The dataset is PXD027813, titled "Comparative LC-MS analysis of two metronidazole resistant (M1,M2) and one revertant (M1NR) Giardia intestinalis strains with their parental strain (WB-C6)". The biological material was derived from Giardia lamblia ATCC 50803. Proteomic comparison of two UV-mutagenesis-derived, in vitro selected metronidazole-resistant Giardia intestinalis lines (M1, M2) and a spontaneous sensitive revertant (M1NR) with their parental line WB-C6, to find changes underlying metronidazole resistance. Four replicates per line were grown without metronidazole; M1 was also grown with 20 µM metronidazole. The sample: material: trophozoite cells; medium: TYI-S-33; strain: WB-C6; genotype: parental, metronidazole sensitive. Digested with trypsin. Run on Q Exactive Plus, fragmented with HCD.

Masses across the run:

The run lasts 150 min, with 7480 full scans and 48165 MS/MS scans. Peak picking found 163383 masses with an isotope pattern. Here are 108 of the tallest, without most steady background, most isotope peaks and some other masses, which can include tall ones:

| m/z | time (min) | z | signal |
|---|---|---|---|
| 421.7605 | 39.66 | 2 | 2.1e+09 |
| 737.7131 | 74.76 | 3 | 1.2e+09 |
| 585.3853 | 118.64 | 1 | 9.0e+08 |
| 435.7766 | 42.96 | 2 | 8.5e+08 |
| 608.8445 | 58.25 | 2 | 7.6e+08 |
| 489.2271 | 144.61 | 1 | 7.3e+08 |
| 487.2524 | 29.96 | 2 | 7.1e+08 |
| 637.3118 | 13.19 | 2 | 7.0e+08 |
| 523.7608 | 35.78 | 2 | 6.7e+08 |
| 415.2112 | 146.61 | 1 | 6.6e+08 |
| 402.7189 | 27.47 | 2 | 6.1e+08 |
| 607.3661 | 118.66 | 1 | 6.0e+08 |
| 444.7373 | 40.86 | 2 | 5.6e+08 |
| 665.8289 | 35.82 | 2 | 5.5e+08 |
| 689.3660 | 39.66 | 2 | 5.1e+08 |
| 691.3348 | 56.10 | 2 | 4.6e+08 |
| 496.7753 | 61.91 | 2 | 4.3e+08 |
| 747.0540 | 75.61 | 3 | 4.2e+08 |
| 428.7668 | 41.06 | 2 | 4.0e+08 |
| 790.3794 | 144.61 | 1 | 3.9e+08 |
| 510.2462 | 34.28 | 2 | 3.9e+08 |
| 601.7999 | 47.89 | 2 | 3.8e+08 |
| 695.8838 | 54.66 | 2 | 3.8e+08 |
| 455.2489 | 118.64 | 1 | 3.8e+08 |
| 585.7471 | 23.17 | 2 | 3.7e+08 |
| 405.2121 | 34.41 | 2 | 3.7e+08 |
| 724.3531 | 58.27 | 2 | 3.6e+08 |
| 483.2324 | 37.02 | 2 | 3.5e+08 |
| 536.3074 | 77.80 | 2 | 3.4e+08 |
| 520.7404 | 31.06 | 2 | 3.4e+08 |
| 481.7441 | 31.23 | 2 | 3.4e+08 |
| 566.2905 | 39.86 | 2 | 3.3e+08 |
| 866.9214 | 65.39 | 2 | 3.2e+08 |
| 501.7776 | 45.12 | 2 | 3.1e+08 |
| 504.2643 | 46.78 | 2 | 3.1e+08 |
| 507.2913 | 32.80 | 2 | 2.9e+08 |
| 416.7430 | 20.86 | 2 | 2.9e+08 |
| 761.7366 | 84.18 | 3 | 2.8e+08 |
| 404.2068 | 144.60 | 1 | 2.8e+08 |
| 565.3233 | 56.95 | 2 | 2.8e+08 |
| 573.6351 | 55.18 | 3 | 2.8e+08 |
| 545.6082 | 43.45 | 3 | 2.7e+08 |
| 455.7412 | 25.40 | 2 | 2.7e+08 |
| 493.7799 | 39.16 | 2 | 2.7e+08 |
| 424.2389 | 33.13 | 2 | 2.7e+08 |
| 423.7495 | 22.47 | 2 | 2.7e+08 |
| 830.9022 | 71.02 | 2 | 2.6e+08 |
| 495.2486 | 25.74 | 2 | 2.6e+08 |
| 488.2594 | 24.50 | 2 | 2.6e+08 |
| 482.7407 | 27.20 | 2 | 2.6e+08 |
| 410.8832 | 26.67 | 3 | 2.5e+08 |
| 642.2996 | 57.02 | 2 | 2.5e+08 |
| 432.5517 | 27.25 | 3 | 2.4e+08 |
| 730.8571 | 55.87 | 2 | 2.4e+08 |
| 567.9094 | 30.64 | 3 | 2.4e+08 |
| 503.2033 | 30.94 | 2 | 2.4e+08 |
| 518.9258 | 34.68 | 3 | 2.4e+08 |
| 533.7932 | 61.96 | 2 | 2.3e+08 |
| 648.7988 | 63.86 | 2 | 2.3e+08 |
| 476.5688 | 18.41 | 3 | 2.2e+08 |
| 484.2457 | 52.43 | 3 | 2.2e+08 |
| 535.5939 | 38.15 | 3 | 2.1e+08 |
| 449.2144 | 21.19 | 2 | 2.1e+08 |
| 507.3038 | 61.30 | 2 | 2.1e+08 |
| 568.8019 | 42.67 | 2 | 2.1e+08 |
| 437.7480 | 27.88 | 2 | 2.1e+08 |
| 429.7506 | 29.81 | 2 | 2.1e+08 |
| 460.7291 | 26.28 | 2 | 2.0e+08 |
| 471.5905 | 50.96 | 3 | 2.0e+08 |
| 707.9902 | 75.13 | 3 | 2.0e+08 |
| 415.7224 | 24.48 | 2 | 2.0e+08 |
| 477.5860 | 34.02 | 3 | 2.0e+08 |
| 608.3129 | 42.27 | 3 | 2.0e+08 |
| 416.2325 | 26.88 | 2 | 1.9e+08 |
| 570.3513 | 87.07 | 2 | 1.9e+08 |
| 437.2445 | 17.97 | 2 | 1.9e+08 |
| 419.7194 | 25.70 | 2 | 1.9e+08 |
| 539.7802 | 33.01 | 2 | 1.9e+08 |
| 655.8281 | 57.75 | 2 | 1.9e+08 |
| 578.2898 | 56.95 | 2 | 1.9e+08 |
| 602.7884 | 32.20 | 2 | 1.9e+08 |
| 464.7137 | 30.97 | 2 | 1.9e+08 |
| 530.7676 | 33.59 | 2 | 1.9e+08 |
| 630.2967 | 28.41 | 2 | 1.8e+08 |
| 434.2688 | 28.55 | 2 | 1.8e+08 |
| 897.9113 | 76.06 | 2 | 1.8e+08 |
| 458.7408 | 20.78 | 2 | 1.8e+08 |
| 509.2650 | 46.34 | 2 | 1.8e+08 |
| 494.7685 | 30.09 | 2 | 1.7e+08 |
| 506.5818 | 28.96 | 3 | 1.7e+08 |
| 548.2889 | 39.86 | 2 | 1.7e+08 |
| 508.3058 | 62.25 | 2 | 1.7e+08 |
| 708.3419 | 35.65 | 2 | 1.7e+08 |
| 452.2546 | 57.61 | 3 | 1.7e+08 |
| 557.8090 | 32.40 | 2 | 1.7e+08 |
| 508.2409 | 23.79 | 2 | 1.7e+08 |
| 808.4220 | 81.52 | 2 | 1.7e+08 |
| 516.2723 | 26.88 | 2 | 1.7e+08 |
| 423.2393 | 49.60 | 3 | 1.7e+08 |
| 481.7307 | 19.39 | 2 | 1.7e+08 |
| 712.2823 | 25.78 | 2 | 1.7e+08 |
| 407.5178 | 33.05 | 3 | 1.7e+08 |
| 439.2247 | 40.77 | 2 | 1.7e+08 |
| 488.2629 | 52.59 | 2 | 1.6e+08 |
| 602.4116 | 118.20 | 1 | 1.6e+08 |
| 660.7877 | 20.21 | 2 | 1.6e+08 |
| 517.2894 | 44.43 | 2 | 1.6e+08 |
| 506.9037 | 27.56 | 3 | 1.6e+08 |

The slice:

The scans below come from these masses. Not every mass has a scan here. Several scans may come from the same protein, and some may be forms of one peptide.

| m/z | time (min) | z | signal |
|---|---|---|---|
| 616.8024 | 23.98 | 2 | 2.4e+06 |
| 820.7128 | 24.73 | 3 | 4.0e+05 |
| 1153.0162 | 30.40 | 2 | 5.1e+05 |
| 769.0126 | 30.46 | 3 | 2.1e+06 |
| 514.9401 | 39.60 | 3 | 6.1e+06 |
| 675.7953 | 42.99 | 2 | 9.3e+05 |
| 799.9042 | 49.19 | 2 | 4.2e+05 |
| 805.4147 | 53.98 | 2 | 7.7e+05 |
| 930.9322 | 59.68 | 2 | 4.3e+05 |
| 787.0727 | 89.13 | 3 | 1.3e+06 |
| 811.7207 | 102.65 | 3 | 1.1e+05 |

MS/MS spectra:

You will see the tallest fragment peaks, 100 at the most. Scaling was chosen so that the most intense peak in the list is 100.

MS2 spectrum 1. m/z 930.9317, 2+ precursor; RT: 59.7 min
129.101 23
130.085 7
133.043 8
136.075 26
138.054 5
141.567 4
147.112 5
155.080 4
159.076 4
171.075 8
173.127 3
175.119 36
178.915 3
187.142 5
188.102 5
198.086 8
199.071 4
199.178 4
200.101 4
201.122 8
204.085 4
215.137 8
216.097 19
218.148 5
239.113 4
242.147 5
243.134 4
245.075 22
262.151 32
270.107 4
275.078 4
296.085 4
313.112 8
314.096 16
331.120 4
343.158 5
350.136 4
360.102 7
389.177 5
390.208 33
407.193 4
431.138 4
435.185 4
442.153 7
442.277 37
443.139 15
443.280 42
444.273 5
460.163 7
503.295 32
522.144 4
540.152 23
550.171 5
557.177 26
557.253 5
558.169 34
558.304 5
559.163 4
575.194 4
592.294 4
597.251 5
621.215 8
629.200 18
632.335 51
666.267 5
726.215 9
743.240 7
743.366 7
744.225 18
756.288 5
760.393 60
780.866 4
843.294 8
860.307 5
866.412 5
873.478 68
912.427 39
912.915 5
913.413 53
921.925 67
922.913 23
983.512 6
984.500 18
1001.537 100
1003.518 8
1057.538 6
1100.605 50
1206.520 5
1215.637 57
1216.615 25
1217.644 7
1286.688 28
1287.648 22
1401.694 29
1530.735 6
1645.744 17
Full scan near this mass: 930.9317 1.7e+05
Explained peaks: 175.119 y1, 188.102 a2, 198.086 b2-H2O, 199.071 b2-NH3, 215.137 internal-EL-CO, 216.097 b2, 242.147 internal-QL, 243.134 internal-EL, 245.075 internal-DE, 262.151 y2, 313.112 b3-H2O, 314.096 b3-NH3, 331.120 b3, 343.158 internal-DVQ, 360.102 internal-DED, 390.208 y3, 431.138 internal-DEDA, 442.153 b4-H2O, 443.139 b4-NH3, 460.163 b4, 503.295 y4, 557.177 b5-H2O, 558.169 b5-NH3, 575.194 b5, 629.200 b6-NH3, 632.335 y5, 743.240 b7-H2O, 743.366 y6-NH3, 744.225 b7-NH3, 760.393 y6, 843.294 b8-NH3, 873.478 y7, 921.925 prec-H2O++, 984.500 y8-NH3, 1001.537 y8, 1100.605 y9, 1215.637 y10, 1401.694 y12, 1530.735 y13
Hits:
1) QSDEDADVQLQELQSR, very high, 99%
From: Trichohyalin (GL50803_0016840, A8BTJ9)

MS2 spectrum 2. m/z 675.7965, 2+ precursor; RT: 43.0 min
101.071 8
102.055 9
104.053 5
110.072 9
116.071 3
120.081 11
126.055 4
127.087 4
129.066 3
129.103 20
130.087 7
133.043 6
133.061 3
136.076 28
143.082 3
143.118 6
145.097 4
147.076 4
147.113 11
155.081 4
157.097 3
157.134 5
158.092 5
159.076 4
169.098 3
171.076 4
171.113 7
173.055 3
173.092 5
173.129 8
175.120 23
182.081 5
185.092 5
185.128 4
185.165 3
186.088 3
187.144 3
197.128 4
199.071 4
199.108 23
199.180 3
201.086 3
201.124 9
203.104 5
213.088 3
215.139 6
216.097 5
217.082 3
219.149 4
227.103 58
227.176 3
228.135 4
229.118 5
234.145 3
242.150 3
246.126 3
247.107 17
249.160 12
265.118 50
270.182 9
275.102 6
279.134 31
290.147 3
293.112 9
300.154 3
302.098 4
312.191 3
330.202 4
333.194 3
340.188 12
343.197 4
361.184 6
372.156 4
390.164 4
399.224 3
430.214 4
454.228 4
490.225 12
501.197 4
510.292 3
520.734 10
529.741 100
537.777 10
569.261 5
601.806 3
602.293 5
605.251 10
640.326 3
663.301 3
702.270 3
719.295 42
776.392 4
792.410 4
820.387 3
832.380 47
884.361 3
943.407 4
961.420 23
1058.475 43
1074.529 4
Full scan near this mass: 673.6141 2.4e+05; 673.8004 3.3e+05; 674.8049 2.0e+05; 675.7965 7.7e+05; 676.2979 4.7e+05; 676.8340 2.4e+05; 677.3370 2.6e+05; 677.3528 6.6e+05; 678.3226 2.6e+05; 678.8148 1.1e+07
Explained peaks: 102.055 a1, 136.076 immonium Y, 158.092 y1-NH3, 173.092 internal-EA-CO, 175.120 y1, 199.108 internal-PE-CO, 201.086 internal-EA, 227.103 internal-PE, 228.135 internal-IN, 265.118 a2, 275.102 b2-H2O, 290.147 y2, 293.112 b2, 340.188 internal-PEI, 361.184 y3, 372.156 b3-H2O, 390.164 b3, 454.228 internal-PEIN, 490.225 y4, 501.197 b4-H2O, 520.734 y9-H2O++, 529.741 y9++, 605.251 y5, 702.270 y6-NH3, 719.295 y6, 832.380 y7, 943.407 y8-H2O, 961.420 y8, 1058.475 y9
Hits:
1) EYPEINDEADR, very high, 99%
From: tRNA/rRNA cytosine-C5-methylase (GL50803_003985, A8BA69)

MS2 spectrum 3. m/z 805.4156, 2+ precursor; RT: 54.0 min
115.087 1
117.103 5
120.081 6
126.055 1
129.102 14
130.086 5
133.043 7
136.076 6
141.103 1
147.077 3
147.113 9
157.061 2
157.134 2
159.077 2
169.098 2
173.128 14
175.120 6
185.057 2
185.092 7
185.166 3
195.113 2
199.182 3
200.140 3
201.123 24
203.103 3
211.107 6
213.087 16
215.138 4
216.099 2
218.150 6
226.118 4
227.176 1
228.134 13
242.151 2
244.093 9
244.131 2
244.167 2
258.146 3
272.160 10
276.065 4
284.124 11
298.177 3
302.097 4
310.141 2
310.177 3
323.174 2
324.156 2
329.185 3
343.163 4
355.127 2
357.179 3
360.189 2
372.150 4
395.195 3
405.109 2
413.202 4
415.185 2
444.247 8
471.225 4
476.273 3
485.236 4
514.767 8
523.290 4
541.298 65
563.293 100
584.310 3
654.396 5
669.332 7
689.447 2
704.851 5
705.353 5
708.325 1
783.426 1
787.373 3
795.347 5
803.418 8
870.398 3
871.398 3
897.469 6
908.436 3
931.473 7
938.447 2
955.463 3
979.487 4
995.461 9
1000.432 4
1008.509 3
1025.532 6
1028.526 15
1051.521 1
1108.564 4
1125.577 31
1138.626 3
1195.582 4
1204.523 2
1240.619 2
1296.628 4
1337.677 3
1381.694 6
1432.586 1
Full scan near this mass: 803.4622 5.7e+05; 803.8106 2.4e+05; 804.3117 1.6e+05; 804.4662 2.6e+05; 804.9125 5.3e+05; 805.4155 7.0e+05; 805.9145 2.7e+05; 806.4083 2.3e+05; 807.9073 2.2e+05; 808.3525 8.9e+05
Explained peaks: 129.102 y1-H2O, 130.086 y1-NH3, 147.113 y1, 200.140 a2, 201.123 y2-NH3, 211.107 b2-NH3, 218.150 y2, 228.134 b2, 324.156 internal-PPE, 329.185 y3-H2O, 343.163 b3, 357.179 internal-DQL, 372.150 internal-QDQ, 395.195 internal-PPEA, 444.247 y4, 471.225 b4, 485.236 internal-QDQL, 523.290 y5-H2O, 541.298 y5, 584.310 b5, 783.426 y7, 897.469 y8, 955.463 b8, 1008.509 y9-NH3, 1025.532 y9, 1051.521 b9-NH3, 1138.626 y10, 1381.694 y12
Hits:
1) VQDQLQNELPPEAK as its M+1 isotope, very high, 99%
From: tRNA/rRNA cytosine-C5-methylase (GL50803_003985, A8BA69)

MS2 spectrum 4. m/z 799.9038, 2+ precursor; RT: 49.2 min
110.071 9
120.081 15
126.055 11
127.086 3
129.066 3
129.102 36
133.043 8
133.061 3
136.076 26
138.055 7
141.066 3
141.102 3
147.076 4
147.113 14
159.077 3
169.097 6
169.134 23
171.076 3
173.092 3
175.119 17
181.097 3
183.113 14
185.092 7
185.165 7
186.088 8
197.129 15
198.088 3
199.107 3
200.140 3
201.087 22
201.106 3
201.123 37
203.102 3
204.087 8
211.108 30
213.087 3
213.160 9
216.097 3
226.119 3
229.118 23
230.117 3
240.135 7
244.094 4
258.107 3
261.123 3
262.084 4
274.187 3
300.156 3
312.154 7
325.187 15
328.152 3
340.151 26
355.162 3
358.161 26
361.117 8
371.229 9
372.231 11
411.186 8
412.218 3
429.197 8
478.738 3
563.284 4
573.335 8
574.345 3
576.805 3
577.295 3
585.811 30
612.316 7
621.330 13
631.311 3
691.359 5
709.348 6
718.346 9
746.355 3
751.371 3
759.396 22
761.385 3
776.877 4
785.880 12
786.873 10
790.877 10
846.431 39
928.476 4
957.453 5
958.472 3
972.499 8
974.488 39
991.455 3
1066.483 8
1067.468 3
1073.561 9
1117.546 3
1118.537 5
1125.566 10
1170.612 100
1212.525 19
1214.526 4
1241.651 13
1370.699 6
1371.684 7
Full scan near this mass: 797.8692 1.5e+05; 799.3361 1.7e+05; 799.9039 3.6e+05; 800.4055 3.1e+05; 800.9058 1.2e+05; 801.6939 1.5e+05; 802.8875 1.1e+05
Explained peaks: 141.102 internal-AP-CO, 169.097 internal-AP, 169.134 internal-PV-CO, 173.092 internal-EA-CO, 175.119 y1, 197.129 internal-PV, 198.088 internal-QS-H2O, 201.087 internal-EA, 201.123 a2, 211.108 b2-H2O, 216.097 internal-QS, 229.118 b2, 258.107 internal-GEA, 274.187 y2, 300.156 internal-VEA, 325.187 internal-PVQ, 340.151 b3-H2O, 358.161 b3, 411.186 b4-H2O, 412.218 internal-PVQS, 429.197 b4, 478.738 y9-H2O++, 573.335 y5, 576.805 y11-H2O++, 577.295 y11-NH3++, 585.811 y11++, 612.316 y12-H2O++, 621.330 y12++, 759.396 y7, 846.431 y8, 957.453 y9-NH3, 974.488 y9, 1073.561 y10, 1170.612 y11, 1241.651 y12, 1370.699 y13
Hits:
1) EVEAPVQSGEAEVVR, very high, 99%
From: Uncharacterized protein (GL50803_0013196, D3KGC7)

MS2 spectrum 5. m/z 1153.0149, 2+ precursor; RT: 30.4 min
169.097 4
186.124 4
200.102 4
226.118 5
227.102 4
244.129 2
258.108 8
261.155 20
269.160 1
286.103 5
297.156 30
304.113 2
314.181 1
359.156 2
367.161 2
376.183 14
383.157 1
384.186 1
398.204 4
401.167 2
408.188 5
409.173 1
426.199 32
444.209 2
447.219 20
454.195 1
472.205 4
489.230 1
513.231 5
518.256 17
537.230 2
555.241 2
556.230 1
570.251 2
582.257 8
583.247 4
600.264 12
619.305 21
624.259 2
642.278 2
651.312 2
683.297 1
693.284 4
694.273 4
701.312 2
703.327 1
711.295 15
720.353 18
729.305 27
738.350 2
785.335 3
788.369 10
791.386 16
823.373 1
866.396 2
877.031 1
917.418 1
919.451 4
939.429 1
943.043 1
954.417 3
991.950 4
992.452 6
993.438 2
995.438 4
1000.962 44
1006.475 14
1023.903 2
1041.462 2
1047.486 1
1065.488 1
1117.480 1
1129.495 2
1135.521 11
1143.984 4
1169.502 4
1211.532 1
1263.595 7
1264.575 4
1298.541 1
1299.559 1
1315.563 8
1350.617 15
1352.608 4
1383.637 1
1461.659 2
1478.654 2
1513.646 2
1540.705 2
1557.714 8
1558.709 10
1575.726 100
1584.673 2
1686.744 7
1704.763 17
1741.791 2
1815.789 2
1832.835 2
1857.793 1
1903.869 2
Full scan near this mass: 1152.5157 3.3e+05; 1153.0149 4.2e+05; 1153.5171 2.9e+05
Explained peaks: 169.097 internal-PA, 200.102 internal-AQ, 226.118 internal-PQ, 227.102 internal-EP, 244.129 y2-NH3, 258.108 internal-QE, 261.155 y2, 286.103 b3-H2O, 297.156 internal-PAQ, 304.113 b3, 359.156 y3-NH3, 376.183 y3, 383.157 b4-H2O, 401.167 b4, 426.199 internal-EPAQ, 444.209 a5, 447.219 y4, 454.195 b5-H2O, 472.205 b5, 518.256 y5, 570.251 internal-PQSQE, 582.257 b6-H2O, 600.264 b6, 619.305 y6, 651.312 internal-PAQEPQ, 701.312 a7, 703.327 y7-NH3, 711.295 b7-H2O, 720.353 y7, 729.305 b7, 788.369 y15++, 791.386 y8, 919.451 y9, 954.417 b9, 991.950 y19-H2O++, 992.452 y19-NH3++, 1000.962 y19++, 1006.475 y10, 1041.462 b10, 1065.488 y20++, 1135.521 y11, 1143.984 prec-NH3++, 1169.502 b11, 1263.595 y12, 1298.541 b12, 1350.617 y13, 1461.659 y14-NH3, 1478.654 y14, 1513.646 b14, 1557.714 y15-H2O, 1558.709 y15-NH3, 1575.726 y15, 1584.673 b15, 1686.744 y16-H2O, 1704.763 y16, 1815.789 y17-NH3, 1832.835 y17, 1857.793 b18, 1903.869 y18
Hits:
1) SSEPAQEPQSQESQATTAADNK as its M+1 isotope, very high, 99%
From: Eukaryotic translation initiation factor 3 subunit G (GL50803_0013269, A8B8H3)

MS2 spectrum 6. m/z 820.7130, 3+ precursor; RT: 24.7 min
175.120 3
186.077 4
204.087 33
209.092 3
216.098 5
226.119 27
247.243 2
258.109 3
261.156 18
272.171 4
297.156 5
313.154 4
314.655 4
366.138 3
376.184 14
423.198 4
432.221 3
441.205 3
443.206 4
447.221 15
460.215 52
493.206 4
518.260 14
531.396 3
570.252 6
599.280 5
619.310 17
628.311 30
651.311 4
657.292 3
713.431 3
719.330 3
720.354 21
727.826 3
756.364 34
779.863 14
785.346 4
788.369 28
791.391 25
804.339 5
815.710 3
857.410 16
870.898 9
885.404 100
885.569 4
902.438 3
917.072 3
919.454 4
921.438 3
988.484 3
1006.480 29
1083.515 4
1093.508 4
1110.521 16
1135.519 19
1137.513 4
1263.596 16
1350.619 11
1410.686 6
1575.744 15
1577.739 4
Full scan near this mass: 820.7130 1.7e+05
Explained peaks: 216.098 internal-QS, 226.119 internal-PQ, 258.109 internal-QE, 261.156 y2, 297.156 internal-PAQ, 314.655 b6++, 376.184 y3, 432.221 a4, 443.206 b8++, 447.221 y4, 460.215 b4, 518.260 y5, 570.252 internal-PQSQE, 599.280 b11++, 619.310 y6, 628.311 b6, 651.311 internal-PAQEPQ, 719.330 b13-NH3++, 720.354 y7, 727.826 b13++, 756.364 b7, 779.863 y15-NH3++, 788.369 y15++, 791.391 y8, 857.410 a8, 870.898 b16++, 885.404 b8, 902.438 y9-NH3, 919.454 y9, 988.484 y10-H2O, 1006.480 y10, 1093.508 b10-NH3, 1110.521 b10, 1135.519 y11, 1263.596 y12, 1350.619 y13, 1575.744 y15
Hits:
1) RSSEPAQEPQSQESQATTAADNK, very high, 99%
From: Eukaryotic translation initiation factor 3 subunit G (GL50803_0013269, A8B8H3)

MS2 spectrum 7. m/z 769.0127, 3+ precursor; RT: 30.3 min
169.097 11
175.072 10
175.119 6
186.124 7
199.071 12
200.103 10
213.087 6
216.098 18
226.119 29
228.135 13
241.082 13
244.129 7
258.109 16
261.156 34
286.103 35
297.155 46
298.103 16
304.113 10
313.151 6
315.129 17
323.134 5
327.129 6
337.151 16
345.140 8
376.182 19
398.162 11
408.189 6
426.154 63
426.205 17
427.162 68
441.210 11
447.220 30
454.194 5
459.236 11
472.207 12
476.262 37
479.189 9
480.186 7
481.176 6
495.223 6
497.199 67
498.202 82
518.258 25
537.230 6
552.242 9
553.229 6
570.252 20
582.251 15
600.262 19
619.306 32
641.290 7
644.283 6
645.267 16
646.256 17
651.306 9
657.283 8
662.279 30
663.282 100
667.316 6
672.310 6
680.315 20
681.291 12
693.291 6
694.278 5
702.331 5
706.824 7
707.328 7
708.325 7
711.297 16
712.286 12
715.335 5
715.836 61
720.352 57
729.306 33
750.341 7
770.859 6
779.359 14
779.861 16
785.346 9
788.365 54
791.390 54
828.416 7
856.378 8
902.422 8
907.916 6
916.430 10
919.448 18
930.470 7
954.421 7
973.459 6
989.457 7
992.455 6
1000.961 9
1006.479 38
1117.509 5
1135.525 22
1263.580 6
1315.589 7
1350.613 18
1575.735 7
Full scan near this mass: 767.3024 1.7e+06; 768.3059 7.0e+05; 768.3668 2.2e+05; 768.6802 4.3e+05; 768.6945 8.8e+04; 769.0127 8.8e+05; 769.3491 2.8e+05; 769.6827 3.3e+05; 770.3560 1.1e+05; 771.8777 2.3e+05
Explained peaks: 175.072 b2, 244.129 y2-NH3, 258.109 internal-AAD, 261.156 y2, 286.103 b3-H2O, 297.155 internal-PAQ, 304.113 b3, 313.151 internal-PQS, 327.129 internal-SQE-H2O, 345.140 internal-SQE, 376.182 y3, 441.210 internal-PQSQ, 447.220 y4, 454.194 b5-H2O, 472.207 b5, 518.258 y5, 570.252 internal-PQSQE, 582.251 b6-H2O, 600.262 b6, 619.306 y6, 651.306 internal-PAQEPQ, 657.283 internal-PQSQES, 711.297 b7-H2O, 720.352 y7, 729.306 b7, 779.359 y15-H2O++, 779.861 y15-H2O++ 13C, 788.365 y15++, 791.390 y8, 902.422 y9-NH3, 907.916 y17-H2O++, 919.448 y9, 954.421 b9, 989.457 y10-NH3, 992.455 y19-NH3++, 1000.961 y19++, 1006.479 y10, 1117.509 y11-H2O, 1135.525 y11, 1263.580 y12, 1350.613 y13, 1575.735 y15
Hits:
1) SSEPAQEPQSQESQATTAADNK as its M+1 isotope, very high, 99%
From: Eukaryotic translation initiation factor 3 subunit G (GL50803_0013269, A8B8H3)

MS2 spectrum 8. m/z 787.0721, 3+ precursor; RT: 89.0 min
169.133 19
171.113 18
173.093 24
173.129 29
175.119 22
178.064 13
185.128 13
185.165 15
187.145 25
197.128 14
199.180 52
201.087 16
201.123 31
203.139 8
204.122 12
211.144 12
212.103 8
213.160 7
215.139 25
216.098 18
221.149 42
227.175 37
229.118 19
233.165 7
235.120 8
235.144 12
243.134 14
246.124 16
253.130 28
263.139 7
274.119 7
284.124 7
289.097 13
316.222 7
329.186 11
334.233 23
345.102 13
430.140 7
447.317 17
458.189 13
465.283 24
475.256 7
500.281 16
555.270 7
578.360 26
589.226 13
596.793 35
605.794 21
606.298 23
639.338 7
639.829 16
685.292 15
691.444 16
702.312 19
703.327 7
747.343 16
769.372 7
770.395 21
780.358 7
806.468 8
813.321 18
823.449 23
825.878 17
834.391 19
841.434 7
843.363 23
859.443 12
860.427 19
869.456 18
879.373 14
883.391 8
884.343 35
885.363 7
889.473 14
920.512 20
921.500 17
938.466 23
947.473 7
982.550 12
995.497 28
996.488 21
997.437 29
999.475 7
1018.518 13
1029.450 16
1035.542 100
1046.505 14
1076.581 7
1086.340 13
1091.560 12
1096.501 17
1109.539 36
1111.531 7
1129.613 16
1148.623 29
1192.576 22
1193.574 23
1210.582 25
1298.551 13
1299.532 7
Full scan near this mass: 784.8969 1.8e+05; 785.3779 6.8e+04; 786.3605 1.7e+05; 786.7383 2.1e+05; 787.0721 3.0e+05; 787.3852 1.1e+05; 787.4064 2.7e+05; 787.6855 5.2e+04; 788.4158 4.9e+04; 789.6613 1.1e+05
Explained peaks: nothing assigned
Hits: no reliable match

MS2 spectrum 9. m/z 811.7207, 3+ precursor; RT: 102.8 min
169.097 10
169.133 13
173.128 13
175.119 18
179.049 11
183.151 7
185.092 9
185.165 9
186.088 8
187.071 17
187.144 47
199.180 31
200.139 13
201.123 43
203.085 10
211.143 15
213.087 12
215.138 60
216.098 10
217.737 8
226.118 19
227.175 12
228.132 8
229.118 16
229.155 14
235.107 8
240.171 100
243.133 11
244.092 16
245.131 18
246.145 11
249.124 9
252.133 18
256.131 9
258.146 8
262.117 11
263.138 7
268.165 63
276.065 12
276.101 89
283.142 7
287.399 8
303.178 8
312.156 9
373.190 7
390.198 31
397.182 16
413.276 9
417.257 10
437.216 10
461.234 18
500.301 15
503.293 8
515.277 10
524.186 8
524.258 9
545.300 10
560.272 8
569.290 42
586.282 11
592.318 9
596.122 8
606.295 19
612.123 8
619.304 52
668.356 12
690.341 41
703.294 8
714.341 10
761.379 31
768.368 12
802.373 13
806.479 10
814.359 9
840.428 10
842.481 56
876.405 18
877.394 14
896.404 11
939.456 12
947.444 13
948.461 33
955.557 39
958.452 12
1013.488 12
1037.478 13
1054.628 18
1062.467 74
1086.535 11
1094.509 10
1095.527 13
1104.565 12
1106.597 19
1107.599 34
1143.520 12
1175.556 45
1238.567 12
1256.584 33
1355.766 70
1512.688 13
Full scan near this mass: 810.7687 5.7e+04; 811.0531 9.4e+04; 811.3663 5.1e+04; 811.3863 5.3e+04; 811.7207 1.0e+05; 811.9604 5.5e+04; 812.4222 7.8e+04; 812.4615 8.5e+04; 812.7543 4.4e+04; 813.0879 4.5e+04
Explained peaks: 187.144 a2, 215.138 b2, 258.146 y2-H2O, 262.117 internal-GGF, 390.198 y3, 461.234 y4, 619.304 y6, 690.341 y7, 761.379 y8, 876.405 y9, 947.444 y10, 1062.467 y11, 1143.520 b10, 1175.556 y12, 1256.584 b11
Hits:
1) TLFDQYGGFNIIDADAASAANEK as its M+2 isotope, very high, 99%
From: Trichohyalin (GL50803_0016840, A8BTJ9)

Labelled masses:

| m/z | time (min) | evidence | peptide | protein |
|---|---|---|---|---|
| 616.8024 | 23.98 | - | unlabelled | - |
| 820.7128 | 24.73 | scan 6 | RSSEPAQEPQSQESQATTAADNK | Eukaryotic translation initiation factor 3 subunit G (A8B8H3) |
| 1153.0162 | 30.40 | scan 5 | SSEPAQEPQSQESQATTAADNK as its M+1 isotope | Eukaryotic translation initiation factor 3 subunit G (A8B8H3) |
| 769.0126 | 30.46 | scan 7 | SSEPAQEPQSQESQATTAADNK as its M+1 isotope | Eukaryotic translation initiation factor 3 subunit G (A8B8H3) |
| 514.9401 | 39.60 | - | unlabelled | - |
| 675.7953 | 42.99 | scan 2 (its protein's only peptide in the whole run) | EYPEINDEADR | tRNA/rRNA cytosine-C5-methylase (A8BA69) (rests on one peptide) |
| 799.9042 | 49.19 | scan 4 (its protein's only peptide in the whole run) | EVEAPVQSGEAEVVR | Uncharacterized protein (D3KGC7) (rests on one peptide) |
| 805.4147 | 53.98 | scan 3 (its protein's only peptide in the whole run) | VQDQLQNELPPEAK as its M+1 isotope | tRNA/rRNA cytosine-C5-methylase (A8BA69) (rests on one peptide) |
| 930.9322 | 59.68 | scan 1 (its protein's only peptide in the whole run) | QSDEDADVQLQELQSR | Trichohyalin (A8BTJ9) (rests on one peptide) |
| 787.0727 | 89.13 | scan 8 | unlabelled | - |
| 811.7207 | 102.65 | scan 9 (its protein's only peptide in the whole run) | TLFDQYGGFNIIDADAASAANEK as its M+2 isotope | Trichohyalin (A8BTJ9) (rests on one peptide) |

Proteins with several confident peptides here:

- Scans 1 and 9: 2 peptides of Trichohyalin (GL50803_0016840, A8BTJ9). These scans cover residues 1254-1269 and 1470-1492 of its 1587 residues.
- Scans 2 and 3: 2 peptides of tRNA/rRNA cytosine-C5-methylase (GL50803_003985, A8BA69). These scans cover residues 145-155 and 170-183 of its 458 residues.
- Scans 5, 6 and 7: 2 peptides of Eukaryotic translation initiation factor 3 subunit G (GL50803_0013269, A8B8H3). These scans cover residues 241-263 of its 350 residues.